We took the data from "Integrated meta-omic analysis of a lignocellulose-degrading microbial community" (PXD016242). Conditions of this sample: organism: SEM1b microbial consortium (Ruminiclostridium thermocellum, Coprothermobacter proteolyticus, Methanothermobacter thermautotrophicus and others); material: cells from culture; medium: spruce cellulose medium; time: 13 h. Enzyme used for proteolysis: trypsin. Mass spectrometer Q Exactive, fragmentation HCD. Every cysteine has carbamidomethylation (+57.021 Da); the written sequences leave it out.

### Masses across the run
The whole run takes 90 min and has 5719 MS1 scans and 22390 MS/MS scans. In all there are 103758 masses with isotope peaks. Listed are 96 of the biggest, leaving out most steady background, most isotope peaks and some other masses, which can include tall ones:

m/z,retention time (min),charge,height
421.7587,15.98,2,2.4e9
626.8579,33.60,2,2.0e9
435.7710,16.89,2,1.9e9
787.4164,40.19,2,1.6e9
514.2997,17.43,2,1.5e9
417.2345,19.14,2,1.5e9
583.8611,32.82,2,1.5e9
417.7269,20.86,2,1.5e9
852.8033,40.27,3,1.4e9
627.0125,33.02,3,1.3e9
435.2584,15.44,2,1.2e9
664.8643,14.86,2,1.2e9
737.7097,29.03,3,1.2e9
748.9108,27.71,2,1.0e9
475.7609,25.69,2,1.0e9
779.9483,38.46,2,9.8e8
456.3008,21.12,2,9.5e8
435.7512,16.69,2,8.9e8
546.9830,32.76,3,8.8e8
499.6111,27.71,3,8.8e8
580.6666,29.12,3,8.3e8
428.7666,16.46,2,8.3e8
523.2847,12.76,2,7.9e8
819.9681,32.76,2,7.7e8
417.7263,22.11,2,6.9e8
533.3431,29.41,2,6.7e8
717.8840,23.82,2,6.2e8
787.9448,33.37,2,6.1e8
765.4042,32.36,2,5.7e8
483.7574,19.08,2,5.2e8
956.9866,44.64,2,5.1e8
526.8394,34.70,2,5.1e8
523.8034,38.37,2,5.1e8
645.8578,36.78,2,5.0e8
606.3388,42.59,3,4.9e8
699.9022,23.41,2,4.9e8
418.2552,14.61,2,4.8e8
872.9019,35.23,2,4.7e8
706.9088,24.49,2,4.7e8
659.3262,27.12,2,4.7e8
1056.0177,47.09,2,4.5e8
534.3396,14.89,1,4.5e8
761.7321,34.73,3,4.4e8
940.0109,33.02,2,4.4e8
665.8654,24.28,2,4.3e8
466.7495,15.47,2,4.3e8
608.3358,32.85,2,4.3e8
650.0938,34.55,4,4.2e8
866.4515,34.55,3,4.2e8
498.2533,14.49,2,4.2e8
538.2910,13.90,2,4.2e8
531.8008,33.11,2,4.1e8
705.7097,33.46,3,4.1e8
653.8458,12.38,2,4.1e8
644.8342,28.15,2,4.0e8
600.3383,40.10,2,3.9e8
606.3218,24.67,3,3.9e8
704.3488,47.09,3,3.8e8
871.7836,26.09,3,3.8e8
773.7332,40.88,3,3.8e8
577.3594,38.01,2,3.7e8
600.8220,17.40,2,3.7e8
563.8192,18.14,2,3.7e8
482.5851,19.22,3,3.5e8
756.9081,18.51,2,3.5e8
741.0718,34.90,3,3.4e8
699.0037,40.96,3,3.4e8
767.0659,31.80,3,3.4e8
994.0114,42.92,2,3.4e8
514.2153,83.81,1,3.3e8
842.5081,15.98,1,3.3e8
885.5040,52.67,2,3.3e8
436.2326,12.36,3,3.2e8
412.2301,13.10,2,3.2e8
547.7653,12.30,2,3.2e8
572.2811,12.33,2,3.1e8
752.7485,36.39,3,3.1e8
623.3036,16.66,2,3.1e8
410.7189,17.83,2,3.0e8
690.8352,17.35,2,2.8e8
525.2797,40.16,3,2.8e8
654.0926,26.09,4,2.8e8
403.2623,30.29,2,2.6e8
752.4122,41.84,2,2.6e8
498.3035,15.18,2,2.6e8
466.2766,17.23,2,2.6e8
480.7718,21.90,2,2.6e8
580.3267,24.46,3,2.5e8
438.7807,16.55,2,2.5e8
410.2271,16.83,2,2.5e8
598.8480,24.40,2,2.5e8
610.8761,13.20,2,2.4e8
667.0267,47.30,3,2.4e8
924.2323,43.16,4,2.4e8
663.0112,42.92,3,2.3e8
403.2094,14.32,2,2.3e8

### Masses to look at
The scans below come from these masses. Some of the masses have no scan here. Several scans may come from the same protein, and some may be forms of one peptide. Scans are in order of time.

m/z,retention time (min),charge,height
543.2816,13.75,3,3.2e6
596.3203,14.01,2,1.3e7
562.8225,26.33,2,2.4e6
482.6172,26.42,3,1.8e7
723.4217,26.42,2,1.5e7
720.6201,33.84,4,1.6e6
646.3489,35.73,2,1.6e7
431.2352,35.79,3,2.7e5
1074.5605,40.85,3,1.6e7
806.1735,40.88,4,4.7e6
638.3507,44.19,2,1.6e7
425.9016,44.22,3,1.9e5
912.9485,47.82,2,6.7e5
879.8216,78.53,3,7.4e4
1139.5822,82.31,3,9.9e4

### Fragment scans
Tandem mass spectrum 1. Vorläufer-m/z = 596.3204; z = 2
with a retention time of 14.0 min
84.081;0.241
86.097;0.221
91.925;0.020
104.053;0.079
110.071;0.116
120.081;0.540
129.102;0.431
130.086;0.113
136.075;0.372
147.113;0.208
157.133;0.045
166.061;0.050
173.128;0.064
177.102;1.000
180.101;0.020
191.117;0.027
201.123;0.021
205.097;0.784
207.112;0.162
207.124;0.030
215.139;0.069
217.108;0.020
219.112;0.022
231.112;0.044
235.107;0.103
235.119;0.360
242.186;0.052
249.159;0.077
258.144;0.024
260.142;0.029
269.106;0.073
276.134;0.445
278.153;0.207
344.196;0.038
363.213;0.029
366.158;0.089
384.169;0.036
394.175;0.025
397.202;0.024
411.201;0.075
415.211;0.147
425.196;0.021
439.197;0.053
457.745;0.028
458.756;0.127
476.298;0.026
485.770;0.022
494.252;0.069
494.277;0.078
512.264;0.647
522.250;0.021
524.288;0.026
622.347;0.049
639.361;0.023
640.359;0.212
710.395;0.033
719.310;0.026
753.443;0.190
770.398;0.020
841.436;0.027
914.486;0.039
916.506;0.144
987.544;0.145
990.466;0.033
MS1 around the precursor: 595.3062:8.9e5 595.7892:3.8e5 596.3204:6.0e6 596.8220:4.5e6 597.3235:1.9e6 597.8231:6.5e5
Candidate: GFAYLKPHMK, firm, 99%
From: NADPH-dependent butanol dehydrogenase (COPRO5265_1050, B5Y9C1, Coprothermobacter proteolyticus)
Assigned peaks: a2 = 177.102 | b2 = 205.097 | y4 = 512.264 | imm F = 120.081 | b3 = 276.134 | y1-H2O = 129.102 | imm Y = 136.075 | int. PH = 235.119 | imm K-NH3 = 84.081 | imm L/I = 86.097 | y5 = 640.359 | y1 = 147.113 | y2 = 278.153 | y6 = 753.443 | int. AY-CO = 207.112 | y3 = 415.211 | y8 = 987.544 | y7 = 916.506 | y7^2 = 458.756 | imm H = 110.071 | y1-NH3 = 130.086 | int. AY = 235.107 | int. PHM = 366.158 | imm M = 104.053 | y8^2 = 494.277 | a4 = 411.201 | int. HM = 269.106 | y4-H2O = 494.252 | b4 = 439.197 | int. LK = 242.186 | b8 = 914.486 | int. PH-CO = 207.124 | y2-H2O = 260.142 | int. KPH = 363.213 | b8^2 = 457.745 | int. FA-CO = 191.117 | int. LKPH = 476.298 | y3-H2O = 397.202 | int. FA = 219.112

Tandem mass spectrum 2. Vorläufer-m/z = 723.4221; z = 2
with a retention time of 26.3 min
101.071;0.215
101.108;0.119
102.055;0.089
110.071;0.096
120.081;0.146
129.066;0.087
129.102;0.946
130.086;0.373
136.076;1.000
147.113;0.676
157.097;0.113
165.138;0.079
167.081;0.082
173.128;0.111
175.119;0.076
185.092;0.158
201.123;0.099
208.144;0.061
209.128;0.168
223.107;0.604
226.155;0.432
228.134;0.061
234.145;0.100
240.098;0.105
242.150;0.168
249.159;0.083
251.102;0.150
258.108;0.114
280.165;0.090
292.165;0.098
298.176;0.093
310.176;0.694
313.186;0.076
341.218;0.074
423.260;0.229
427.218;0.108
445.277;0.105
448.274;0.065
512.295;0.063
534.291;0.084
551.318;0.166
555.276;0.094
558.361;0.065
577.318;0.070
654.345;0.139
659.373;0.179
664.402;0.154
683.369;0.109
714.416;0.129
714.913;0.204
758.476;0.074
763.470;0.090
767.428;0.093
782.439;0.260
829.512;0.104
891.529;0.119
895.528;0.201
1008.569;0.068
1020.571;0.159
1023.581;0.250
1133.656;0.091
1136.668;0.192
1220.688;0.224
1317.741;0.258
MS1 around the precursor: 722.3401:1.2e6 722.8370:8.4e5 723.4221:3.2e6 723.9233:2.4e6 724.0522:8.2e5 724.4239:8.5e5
Candidate: KPSLEQVIQLYK, firm, 99%
From: NADPH-dependent butanol dehydrogenase (COPRO5265_1050, B5Y9C1, Coprothermobacter proteolyticus)
Assigned peaks: imm Y = 136.076 | y1-H2O = 129.102 | y2 = 310.176 | y1 = 147.113 | b2 = 226.155 | y1-NH3 = 130.086 | b7 = 782.439 | y11 = 1317.741 | b9 = 1023.581 | y3 = 423.260 | y10 = 1220.688 | imm Q = 101.071 | precursor-NH3^2 = 714.913 | b8 = 895.528 | b10 = 1136.668 | y11^2 = 659.373 | b2-NH3 = 209.128 | int. IQ = 242.150 | y4 = 551.318 | y8 = 1020.571 | int. PS = 185.092 | y5 = 664.402 | int. PSLEQV = 654.345 | precursor-H2O^2 = 714.416 | y7 = 891.529 | a1 = 101.108 | int. EQ = 258.108 | int. PS-CO = 157.097 | int. SL-CO = 173.128 | b6 = 683.369 | int. PSLE = 427.218 | int. EQ-H2O = 240.098 | int. SL = 201.123 | y2-H2O = 292.165 | int. PSLEQ = 555.276 | int. PSL = 298.176 | y9 = 1133.656 | int. PSL-H2O = 280.165 | y6 = 763.470 | imm E = 102.055 | y4-NH3 = 534.291 | int. PS-H2O = 167.081 | b3 = 313.186 | int. QVI = 341.218 | b9^2 = 512.295 | int. QV = 228.134 | b2-H2O = 208.144

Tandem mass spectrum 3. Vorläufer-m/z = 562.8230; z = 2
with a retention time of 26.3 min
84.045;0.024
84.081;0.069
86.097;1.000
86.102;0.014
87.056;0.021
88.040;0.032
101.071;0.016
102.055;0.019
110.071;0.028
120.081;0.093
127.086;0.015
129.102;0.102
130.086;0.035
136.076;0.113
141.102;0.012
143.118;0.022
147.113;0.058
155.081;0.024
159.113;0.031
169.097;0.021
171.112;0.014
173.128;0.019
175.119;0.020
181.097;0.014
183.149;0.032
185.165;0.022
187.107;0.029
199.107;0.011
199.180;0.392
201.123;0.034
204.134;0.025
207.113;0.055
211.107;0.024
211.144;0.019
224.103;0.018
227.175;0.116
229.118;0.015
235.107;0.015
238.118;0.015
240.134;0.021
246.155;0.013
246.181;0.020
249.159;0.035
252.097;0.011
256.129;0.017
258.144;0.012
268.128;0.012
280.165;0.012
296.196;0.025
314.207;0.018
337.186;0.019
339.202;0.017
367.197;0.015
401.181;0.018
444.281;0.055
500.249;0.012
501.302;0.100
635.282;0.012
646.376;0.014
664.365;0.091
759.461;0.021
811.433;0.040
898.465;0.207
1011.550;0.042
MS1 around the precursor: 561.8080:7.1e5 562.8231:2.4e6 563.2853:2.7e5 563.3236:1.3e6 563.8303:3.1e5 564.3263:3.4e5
Candidate: ILSFYGPTVK, firm, 99%
From: CDP-Glycerol:Poly(Glycerophosphate) glycerophosphotransferase family protein (COPRO5265_1091, B5Y9F5, Coprothermobacter proteolyticus)
Assigned peaks: imm L/I = 86.097 | a2 = 199.180 | y8 = 898.465 | b2 = 227.175 | imm Y = 136.076 | y1-H2O = 129.102 | y5 = 501.302 | imm F = 120.081 | y6 = 664.365 | imm K-NH3 = 84.081 | y1 = 147.113 | y4 = 444.281 | int. SF-CO = 207.113 | y9 = 1011.550 | y7 = 811.433 | y1-NH3 = 130.086 | int. LS = 201.123 | b3-H2O = 296.196 | int. GP = 155.081 | y2 = 246.181 | int. LS-CO = 173.128 | b3 = 314.207 | int. GPT = 256.129 | int. GPT-H2O = 238.118 | int. SF = 235.107 | int. GP-CO = 127.086 | int. PT-CO = 171.112 | int. PT-H2O = 181.097 | int. PT = 199.107

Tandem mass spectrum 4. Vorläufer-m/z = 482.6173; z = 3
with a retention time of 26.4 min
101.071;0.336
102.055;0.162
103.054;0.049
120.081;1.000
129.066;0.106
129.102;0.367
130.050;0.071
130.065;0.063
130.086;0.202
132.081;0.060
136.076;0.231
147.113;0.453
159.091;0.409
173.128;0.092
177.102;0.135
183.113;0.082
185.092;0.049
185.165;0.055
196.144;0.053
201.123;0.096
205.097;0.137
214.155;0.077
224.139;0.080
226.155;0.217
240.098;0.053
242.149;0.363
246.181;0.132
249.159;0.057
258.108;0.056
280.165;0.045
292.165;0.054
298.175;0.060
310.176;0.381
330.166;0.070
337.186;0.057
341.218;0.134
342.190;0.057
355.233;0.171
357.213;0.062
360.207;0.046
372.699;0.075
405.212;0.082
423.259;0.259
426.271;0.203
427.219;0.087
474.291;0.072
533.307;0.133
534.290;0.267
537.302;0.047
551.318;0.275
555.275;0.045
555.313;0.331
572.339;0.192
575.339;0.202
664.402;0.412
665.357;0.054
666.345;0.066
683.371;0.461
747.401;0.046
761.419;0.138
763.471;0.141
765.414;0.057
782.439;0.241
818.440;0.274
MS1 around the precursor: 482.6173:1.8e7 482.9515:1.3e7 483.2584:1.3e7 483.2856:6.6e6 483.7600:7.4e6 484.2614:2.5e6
Same neutral mass as scan 2, in a different charge state and at about the same time. Shared peaks include that scan's b6, b7, y1, y2, y3, y4, y5 and y6.
Candidate: KPSLEQVIQLYK, firm, 99%
From: NADPH-dependent butanol dehydrogenase (COPRO5265_1050, B5Y9C1, Coprothermobacter proteolyticus)
Assigned peaks: b6 = 683.371 | y1 = 147.113 | y5 = 664.402 | y2 = 310.176 | y1-H2O = 129.102 | int. IQ = 242.149 | imm Q = 101.071 | b5 = 555.313 | y4 = 551.318 | y4-NH3 = 534.290 | y3 = 423.259 | b7 = 782.439 | imm Y = 136.076 | b2 = 226.155 | b4 = 426.271 | y1-NH3 = 130.086 | int. IQL = 355.233 | imm E = 102.055 | y6 = 763.471 | int. QVI = 341.218 | y4-H2O = 533.307 | int. SL = 201.123 | int. SL-CO = 173.128 | int. PSLE = 427.219 | int. QLY = 405.212 | int. SL-H2O = 183.113 | int. IQ-CO = 214.155 | int. SLE = 330.166 | b6-NH3 = 666.345 | int. PSL = 298.175 | b7-NH3 = 765.414 | b6^2 = 342.190 | int. EQ = 258.108 | y2-H2O = 292.165 | b6-H2O = 665.357 | int. EQ-H2O = 240.098 | int. PS = 185.092 | b5-H2O = 537.302 | int. PSLEQ = 555.275 | int. PSL-H2O = 280.165
Apparently also in the isolation window: FGWTVEVK, 2+, precursor 483.26. Ions: b2 = 205.097 | y2 = 246.181 | y4 = 474.291 | y5 = 575.339 | y6 = 761.419 | y7 = 818.440

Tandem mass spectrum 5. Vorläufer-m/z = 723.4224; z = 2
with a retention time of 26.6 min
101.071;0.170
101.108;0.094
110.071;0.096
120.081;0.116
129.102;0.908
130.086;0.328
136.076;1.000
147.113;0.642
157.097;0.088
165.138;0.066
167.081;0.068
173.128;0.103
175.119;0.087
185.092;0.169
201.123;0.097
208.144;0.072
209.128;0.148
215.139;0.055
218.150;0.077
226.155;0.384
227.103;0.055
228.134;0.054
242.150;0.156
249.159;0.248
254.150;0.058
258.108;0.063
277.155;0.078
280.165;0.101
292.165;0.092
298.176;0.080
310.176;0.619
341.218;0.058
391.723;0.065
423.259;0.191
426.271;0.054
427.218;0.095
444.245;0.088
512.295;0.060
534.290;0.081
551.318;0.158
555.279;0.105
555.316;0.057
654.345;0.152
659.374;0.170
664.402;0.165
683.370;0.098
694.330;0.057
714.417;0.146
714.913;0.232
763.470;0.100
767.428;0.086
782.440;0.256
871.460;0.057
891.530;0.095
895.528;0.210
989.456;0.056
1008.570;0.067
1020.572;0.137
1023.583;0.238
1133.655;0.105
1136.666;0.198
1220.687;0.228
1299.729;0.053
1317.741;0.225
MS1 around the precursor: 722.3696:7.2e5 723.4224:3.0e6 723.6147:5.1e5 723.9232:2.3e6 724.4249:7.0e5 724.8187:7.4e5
Same neutral mass as scan 4, in a different charge state and at about the same time. Shared peaks include that scan's b6, b7, y1, y2, y3, y4, y5 and y6.
Candidate: KPSLEQVIQLYK, firm, 99%
From: NADPH-dependent butanol dehydrogenase (COPRO5265_1050, B5Y9C1, Coprothermobacter proteolyticus)
Assigned peaks: imm Y = 136.076 | y1-H2O = 129.102 | y1 = 147.113 | y2 = 310.176 | b2 = 226.155 | y1-NH3 = 130.086 | b7 = 782.440 | int. LY-CO = 249.159 | b9 = 1023.583 | precursor-NH3^2 = 714.913 | y10 = 1220.687 | y11 = 1317.741 | b8 = 895.528 | b10 = 1136.666 | y3 = 423.259 | y11^2 = 659.374 | imm Q = 101.071 | int. PS = 185.092 | y5 = 664.402 | y4 = 551.318 | int. IQ = 242.150 | int. PSLEQV = 654.345 | b2-NH3 = 209.128 | precursor-H2O^2 = 714.417 | y8 = 1020.572 | y9 = 1133.655 | int. PSLEQ = 555.279 | int. SL-CO = 173.128 | int. PSL-H2O = 280.165 | y6 = 763.470 | b6 = 683.370 | int. SL = 201.123 | int. PSLE = 427.218 | y7 = 891.530 | a1 = 101.108 | y2-H2O = 292.165 | int. PS-CO = 157.097 | y4-NH3 = 534.290 | int. PSL = 298.176 | int. LY = 277.155 | b2-H2O = 208.144 | int. PS-H2O = 167.081 | b7^2 = 391.723 | int. EQ = 258.108 | b9^2 = 512.295 | int. QVI = 341.218 | b5 = 555.316 | b4 = 426.271 | int. QV = 228.134 | b11 = 1299.729

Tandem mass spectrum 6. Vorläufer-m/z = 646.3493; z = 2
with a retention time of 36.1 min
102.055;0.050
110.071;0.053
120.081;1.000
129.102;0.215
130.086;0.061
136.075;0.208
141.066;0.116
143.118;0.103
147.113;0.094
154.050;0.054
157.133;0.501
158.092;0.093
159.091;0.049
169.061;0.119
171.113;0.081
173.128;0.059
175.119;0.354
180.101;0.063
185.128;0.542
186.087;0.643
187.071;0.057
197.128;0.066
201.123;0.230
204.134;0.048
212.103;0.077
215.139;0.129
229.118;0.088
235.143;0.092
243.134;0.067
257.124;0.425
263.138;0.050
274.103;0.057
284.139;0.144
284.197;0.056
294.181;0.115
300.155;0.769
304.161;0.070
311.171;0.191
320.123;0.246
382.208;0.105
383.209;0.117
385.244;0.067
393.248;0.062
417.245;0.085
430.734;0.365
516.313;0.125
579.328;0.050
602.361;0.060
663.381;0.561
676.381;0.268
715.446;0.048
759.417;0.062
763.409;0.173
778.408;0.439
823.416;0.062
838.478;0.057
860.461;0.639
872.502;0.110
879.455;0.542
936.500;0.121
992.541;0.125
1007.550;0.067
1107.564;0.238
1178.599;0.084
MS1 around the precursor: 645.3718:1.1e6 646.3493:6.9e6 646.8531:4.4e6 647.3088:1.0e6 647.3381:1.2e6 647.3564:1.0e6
Candidate: ANAVLM(ox)PWVFK, firm, 99%
From: NADPH-dependent butanol dehydrogenase (COPRO5265_1050, B5Y9C1, Coprothermobacter proteolyticus)
Assigned peaks: imm F = 120.081 | b2 = 186.087 | b3 = 257.124 | y5 = 676.381 | y1-H2O = 129.102 | y7 = 936.500 | b2-NH3 = 169.061 | int. PWV = 383.209 | y2 = 294.181 | y7-CH4SO = 872.502 | y1 = 147.113 | a2 = 158.092 | y6-CH4SO = 759.417 | y3 = 393.248 | y6 = 823.416 | y1-NH3 = 130.086 | int. AVL = 284.197 | y4 = 579.328 | imm W = 159.091
Apparently also in the isolation window: LADLTNFVIER, 2+, precursor 645.86. Ions: y1 = 175.119 | b2 = 185.128 | b3 = 300.155 | y2 = 304.161 | y3 = 417.245 | y4 = 516.313 | y5 = 663.381

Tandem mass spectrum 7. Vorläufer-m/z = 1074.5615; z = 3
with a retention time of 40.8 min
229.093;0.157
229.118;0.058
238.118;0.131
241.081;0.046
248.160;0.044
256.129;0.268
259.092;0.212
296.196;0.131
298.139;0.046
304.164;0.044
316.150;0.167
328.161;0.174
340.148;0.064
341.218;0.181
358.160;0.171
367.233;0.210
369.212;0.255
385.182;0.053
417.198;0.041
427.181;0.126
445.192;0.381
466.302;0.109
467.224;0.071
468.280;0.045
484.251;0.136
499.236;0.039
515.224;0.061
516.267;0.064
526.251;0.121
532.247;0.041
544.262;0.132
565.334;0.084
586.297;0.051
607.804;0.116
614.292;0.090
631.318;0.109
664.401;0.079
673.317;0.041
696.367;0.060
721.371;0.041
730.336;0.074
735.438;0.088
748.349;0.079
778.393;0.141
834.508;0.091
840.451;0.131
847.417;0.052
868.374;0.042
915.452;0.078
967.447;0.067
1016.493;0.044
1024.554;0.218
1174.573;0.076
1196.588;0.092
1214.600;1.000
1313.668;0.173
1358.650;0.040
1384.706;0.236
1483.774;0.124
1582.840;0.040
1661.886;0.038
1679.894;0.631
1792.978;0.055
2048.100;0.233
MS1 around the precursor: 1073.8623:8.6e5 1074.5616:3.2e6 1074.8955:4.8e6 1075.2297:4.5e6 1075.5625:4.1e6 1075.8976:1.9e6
Candidate: SVEEVFGVNNVPSALPVVAVPTTHGTGSEVTK, firm, 99%
From: NADPH-dependent butanol dehydrogenase (COPRO5265_1050, B5Y9C1, Coprothermobacter proteolyticus)
Assigned peaks: y12 = 1214.600 | y17 = 1679.894 | b4 = 445.192 | int. PSA = 256.129 | int. PSAL = 369.212 | y14 = 1384.706 | y21 = 2048.100 | y21^2 = 1024.554 | int. EE = 259.092 | int. PVVA = 367.233 | int. VNN = 328.161 | y13 = 1313.668 | int. VEE = 358.160 | b3 = 316.150 | int. NN = 229.093 | y8 = 778.393 | b5 = 544.262 | int. PSA-H2O = 238.118 | int. PVV = 296.196 | y17^2 = 840.451 | b4-H2O = 427.181 | y15 = 1483.774 | b5-H2O = 526.251 | y12^2 = 607.804 | int. PVVAV = 466.302 | y12-H2O = 1196.588 | int. PSALPV = 565.334 | b7 = 748.349 | y9 = 915.452 | b11 = 1174.573 | b7-H2O = 730.336 | a5 = 516.267 | int. VEE-H2O = 340.148 | int. VE = 229.118 | y18 = 1792.978 | int. GVNN = 385.182 | b8 = 847.417 | int. EE-H2O = 241.081 | b3-H2O = 298.139 | y10 = 1016.493 | int. VFG = 304.164 | y2 = 248.160 | b6-H2O = 673.317 | y7 = 721.371 | a4 = 417.198 | y16 = 1582.840 | b13 = 1358.650 | y17-H2O = 1661.886

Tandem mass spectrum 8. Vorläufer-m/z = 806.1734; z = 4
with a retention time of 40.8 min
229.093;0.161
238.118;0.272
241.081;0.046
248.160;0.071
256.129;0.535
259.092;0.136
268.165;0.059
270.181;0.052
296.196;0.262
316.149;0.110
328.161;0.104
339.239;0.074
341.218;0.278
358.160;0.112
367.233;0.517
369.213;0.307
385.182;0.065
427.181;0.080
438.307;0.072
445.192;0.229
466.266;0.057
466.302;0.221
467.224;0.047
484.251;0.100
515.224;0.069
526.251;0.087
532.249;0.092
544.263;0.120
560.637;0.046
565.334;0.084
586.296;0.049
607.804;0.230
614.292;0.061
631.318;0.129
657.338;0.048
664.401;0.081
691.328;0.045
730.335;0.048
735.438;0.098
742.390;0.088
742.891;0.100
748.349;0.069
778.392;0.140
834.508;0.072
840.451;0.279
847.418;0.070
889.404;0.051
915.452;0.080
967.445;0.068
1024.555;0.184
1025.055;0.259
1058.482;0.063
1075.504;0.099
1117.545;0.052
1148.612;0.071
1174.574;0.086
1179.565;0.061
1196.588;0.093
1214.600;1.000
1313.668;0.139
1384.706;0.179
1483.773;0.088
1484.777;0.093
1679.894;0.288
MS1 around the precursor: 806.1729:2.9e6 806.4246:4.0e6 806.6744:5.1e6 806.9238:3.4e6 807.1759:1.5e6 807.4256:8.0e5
The same neutral mass as scan 7, at another charge and at about the same time. The peaks in common include that scan's y12, y12^2, y13, y14, y15, y17, y17^2 and y21^2.
Candidate: SVEEVFGVNNVPSALPVVAVPTTHGTGSEVTK, firm, 99%
From: NADPH-dependent butanol dehydrogenase (COPRO5265_1050, B5Y9C1, Coprothermobacter proteolyticus)
Assigned peaks: y12 = 1214.600 | int. PSA = 256.129 | int. PVVA = 367.233 | int. PSAL = 369.213 | y17 = 1679.894 | y17^2 = 840.451 | int. PSA-H2O = 238.118 | int. PVV = 296.196 | y21^2 iso1 = 1025.055 | y12^2 = 607.804 | b4 = 445.192 | int. PVVAV = 466.302 | y21^2 = 1024.555 | y14 = 1384.706 | int. NN = 229.093 | y8 = 778.392 | y13 = 1313.668 | int. EE = 259.092 | b5 = 544.263 | int. VEE = 358.160 | b3 = 316.149 | int. VNN = 328.161 | y15^2 iso1 = 742.891 | b10 = 1075.504 | y15 iso1 = 1484.777 | y12-H2O = 1196.588 | y15 = 1483.773 | y15^2 = 742.390 | b5-H2O = 526.251 | b11 = 1174.574 | int. PSALPV = 565.334 | y9 = 915.452 | b4-H2O = 427.181 | y2 = 248.160 | b8 = 847.418 | b7 = 748.349 | int. GVNN = 385.182 | b10-NH3 = 1058.482 | int. AVP = 268.165 | int. PSALP = 466.266 | int. VVA = 270.181 | y11 = 1117.545 | b7-H2O = 730.335 | y13^2 = 657.338 | y17^3 = 560.637 | int. EE-H2O = 241.081 | b6 = 691.328

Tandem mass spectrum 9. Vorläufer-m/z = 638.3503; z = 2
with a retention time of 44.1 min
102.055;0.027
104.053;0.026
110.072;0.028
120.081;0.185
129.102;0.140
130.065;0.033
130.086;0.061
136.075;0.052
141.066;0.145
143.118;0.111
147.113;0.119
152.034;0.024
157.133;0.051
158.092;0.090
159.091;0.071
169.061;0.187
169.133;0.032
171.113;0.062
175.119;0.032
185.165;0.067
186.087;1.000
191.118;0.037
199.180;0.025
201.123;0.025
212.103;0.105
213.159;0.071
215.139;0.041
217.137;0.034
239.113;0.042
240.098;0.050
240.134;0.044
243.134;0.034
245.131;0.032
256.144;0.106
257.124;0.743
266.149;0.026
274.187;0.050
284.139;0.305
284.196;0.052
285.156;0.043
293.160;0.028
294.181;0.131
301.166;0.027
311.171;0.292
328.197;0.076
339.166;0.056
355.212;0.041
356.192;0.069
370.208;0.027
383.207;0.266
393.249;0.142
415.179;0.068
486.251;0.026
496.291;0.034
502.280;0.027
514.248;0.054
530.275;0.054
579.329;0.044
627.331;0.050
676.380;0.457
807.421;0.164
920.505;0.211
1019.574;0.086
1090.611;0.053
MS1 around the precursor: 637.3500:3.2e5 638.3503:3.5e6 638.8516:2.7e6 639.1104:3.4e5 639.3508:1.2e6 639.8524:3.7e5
Against scan 6, this peptide measures about 16.00 Da lighter. The peaks in common include that scan's b2, b3, y1, y2, y3, y4 and y5. Moved by the same mass: scan 6's y6 to 807.421, y7 to 920.505.
Candidate: ANAVLMPWVFK, firm, 99%
From: NADPH-dependent butanol dehydrogenase (COPRO5265_1050, B5Y9C1, Coprothermobacter proteolyticus)
Assigned peaks: b2 = 186.087 | b3 = 257.124 | y5 = 676.380 | int. PW = 284.139 | int. PWV = 383.207 | y7 = 920.505 | b2-NH3 = 169.061 | imm F = 120.081 | y6 = 807.421 | y3 = 393.249 | y1-H2O = 129.102 | y2 = 294.181 | y1 = 147.113 | int. AV-CO = 143.118 | int. PW-CO = 256.144 | a2 = 158.092 | y8 = 1019.574 | a4 = 328.197 | int. VL = 213.159 | imm W = 159.091 | b4 = 356.192 | int. MPW = 415.179 | int. VL-CO = 185.165 | int. AV = 171.113 | y1-NH3 = 130.086 | b4-NH3 = 339.166 | int. MPWV = 514.248 | int. PWVF = 530.275 | y9 = 1090.611 | int. AVL = 284.196 | b3-NH3 = 240.098 | y4 = 579.329 | int. NAV = 285.156 | b3-H2O = 239.113 | int. LM-CO = 217.137 | int. LM = 245.131 | imm M = 104.053

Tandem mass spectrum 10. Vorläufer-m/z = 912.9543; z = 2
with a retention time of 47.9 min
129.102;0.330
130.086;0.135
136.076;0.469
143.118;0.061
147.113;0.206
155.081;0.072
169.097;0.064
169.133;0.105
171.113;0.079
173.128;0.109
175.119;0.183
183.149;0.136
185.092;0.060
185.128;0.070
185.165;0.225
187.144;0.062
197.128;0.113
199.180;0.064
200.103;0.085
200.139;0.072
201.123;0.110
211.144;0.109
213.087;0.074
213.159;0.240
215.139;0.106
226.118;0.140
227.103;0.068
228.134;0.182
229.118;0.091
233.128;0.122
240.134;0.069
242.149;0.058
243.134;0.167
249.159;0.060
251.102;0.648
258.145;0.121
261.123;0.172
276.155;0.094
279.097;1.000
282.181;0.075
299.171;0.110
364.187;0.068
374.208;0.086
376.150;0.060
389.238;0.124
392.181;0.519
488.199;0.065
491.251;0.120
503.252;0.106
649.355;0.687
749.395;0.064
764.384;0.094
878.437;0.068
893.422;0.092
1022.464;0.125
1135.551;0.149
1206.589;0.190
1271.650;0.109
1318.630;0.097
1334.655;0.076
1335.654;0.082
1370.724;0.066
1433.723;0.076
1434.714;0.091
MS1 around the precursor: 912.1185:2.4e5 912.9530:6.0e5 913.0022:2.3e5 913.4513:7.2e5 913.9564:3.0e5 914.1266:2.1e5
Candidate: DYIVQALEEDPYLEK, good, 90%
From: CDP-Glycerol:Poly(Glycerophosphate) glycerophosphotransferase family protein (COPRO5265_1091, B5Y9F5, Coprothermobacter proteolyticus)
Assigned peaks: b2 = 279.097 | y5 = 649.355 | a2 = 251.102 | b3 = 392.181 | imm Y = 136.076 | y1-H2O = 129.102 | int. IV = 213.159 | int. IV-CO = 185.165 | y1 = 147.113 | y10 = 1206.589 | int. VQ = 228.134 | int. PY = 261.123 | int. LE = 243.134 | y9 = 1135.551 | y1-NH3 = 130.086 | y8 = 1022.464 | y3 = 389.238 | int. PY-CO = 233.128 | y2-H2O = 258.145 | b4 = 491.251 | int. VQA = 299.171 | int. LE-CO = 215.139 | int. PYLE = 503.252 | y6 = 764.384 | y2 = 276.155 | y7 = 893.422 | y12 iso1 = 1434.714 | int. PYL = 374.208 | int. QA = 200.103 | y11 iso1 = 1335.654 | y12 = 1433.723 | y11 = 1334.655 | int. DP = 213.087 | int. VQ-CO = 200.139 | int. AL = 185.128 | a3 = 364.187 | int. DPY = 376.150 | int. DP-CO = 185.092

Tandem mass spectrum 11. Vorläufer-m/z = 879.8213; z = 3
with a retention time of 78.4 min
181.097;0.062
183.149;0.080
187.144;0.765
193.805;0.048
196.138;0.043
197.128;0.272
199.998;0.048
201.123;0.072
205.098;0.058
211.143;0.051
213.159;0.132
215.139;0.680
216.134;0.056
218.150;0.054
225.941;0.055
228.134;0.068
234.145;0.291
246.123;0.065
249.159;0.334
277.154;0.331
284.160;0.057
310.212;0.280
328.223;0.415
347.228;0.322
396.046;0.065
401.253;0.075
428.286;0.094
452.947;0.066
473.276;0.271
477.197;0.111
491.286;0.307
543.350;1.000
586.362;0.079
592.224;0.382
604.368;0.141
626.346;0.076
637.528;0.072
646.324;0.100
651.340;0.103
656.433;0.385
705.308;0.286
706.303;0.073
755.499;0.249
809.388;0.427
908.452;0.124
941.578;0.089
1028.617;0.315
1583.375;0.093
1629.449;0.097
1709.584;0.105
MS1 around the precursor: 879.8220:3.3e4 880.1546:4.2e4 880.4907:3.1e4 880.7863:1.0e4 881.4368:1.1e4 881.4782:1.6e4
Candidate: TILYLPTYDDLSTLSWVLPVLSK, firm, 99%
From: CDP-Glycerol:Poly(Glycerophosphate) glycerophosphotransferase family protein (COPRO5265_1091, B5Y9F5, Coprothermobacter proteolyticus)
Assigned peaks: y5 = 543.350 | a2 = 187.144 | b2 = 215.139 | b3 = 328.223 | y6 = 656.433 | int. PTYDD = 592.224 | int. LY-CO = 249.159 | int. LY = 277.154 | y3 = 347.228 | y9 = 1028.617 | b4 = 491.286 | y2 = 234.145 | int. PTYDDL = 705.308 | b3-H2O = 310.212 | b2-H2O = 197.128 | b4-H2O = 473.276 | y7 = 755.499 | b5 = 604.368 | int. VL = 213.159 | int. PTYD = 477.197 | y4-H2O = 428.286 | y8 = 941.578 | int. LP-CO = 183.149 | b5-H2O = 586.362 | int. LS = 201.123 | y2-H2O = 216.134 | int. LP = 211.143

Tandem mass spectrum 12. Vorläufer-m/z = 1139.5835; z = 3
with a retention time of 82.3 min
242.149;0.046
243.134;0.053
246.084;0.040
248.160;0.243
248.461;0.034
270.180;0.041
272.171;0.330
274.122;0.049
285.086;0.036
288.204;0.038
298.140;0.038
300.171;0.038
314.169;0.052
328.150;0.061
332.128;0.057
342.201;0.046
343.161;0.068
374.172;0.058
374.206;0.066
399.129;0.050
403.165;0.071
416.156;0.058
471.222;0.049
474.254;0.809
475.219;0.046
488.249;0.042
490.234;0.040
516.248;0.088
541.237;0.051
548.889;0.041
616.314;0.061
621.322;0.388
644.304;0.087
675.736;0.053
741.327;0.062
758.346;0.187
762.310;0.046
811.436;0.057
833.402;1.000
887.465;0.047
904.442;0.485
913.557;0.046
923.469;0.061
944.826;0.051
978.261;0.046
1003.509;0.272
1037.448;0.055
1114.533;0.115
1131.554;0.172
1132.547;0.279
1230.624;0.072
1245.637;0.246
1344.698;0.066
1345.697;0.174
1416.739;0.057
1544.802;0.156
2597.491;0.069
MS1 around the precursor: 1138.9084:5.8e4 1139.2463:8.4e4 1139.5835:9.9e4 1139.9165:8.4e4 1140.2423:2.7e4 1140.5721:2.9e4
Candidate: unassigned

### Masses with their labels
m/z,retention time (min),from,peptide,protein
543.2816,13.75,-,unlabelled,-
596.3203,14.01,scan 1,GFAYLKPHMK,NADPH-dependent butanol dehydrogenase (B5Y9C1)
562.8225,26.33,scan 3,ILSFYGPTVK,CDP-Glycerol:Poly(Glycerophosphate) glycerophosphotransferase family protein (B5Y9F5)
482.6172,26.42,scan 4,KPSLEQVIQLYK,NADPH-dependent butanol dehydrogenase (B5Y9C1)
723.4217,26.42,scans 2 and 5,KPSLEQVIQLYK,NADPH-dependent butanol dehydrogenase (B5Y9C1)
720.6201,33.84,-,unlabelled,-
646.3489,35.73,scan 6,ANAVLM(ox)PWVFK,NADPH-dependent butanol dehydrogenase (B5Y9C1)
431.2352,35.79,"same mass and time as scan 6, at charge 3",ANAVLM(ox)PWVFK,NADPH-dependent butanol dehydrogenase (B5Y9C1)
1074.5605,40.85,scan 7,SVEEVFGVNNVPSALPVVAVPTTHGTGSEVTK,NADPH-dependent butanol dehydrogenase (B5Y9C1)
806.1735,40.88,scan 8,SVEEVFGVNNVPSALPVVAVPTTHGTGSEVTK,NADPH-dependent butanol dehydrogenase (B5Y9C1)
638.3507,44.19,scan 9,ANAVLMPWVFK,NADPH-dependent butanol dehydrogenase (B5Y9C1)
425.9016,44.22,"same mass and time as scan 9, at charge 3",ANAVLMPWVFK,NADPH-dependent butanol dehydrogenase (B5Y9C1)
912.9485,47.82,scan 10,DYIVQALEEDPYLEK,CDP-Glycerol:Poly(Glycerophosphate) glycerophosphotransferase family protein (B5Y9F5)
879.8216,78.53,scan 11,TILYLPTYDDLSTLSWVLPVLSK,CDP-Glycerol:Poly(Glycerophosphate) glycerophosphotransferase family protein (B5Y9F5)
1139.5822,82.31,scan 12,unlabelled,-

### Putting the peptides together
- Scans 1, 2, 4, 5, 6, 7, 8 and 9: 4 peptides of NADPH-dependent butanol dehydrogenase (COPRO5265_1050, B5Y9C1, Coprothermobacter proteolyticus). These scans cover residues 114-145, 214-223, 275-285 and 356-367 of its 373 residues.
- Scans 3, 10 and 11: 3 peptides of CDP-Glycerol:Poly(Glycerophosphate) glycerophosphotransferase family protein (COPRO5265_1091, B5Y9F5, Coprothermobacter proteolyticus). These scans cover residues 140-149, 174-196 and 298-312 of its 380 residues.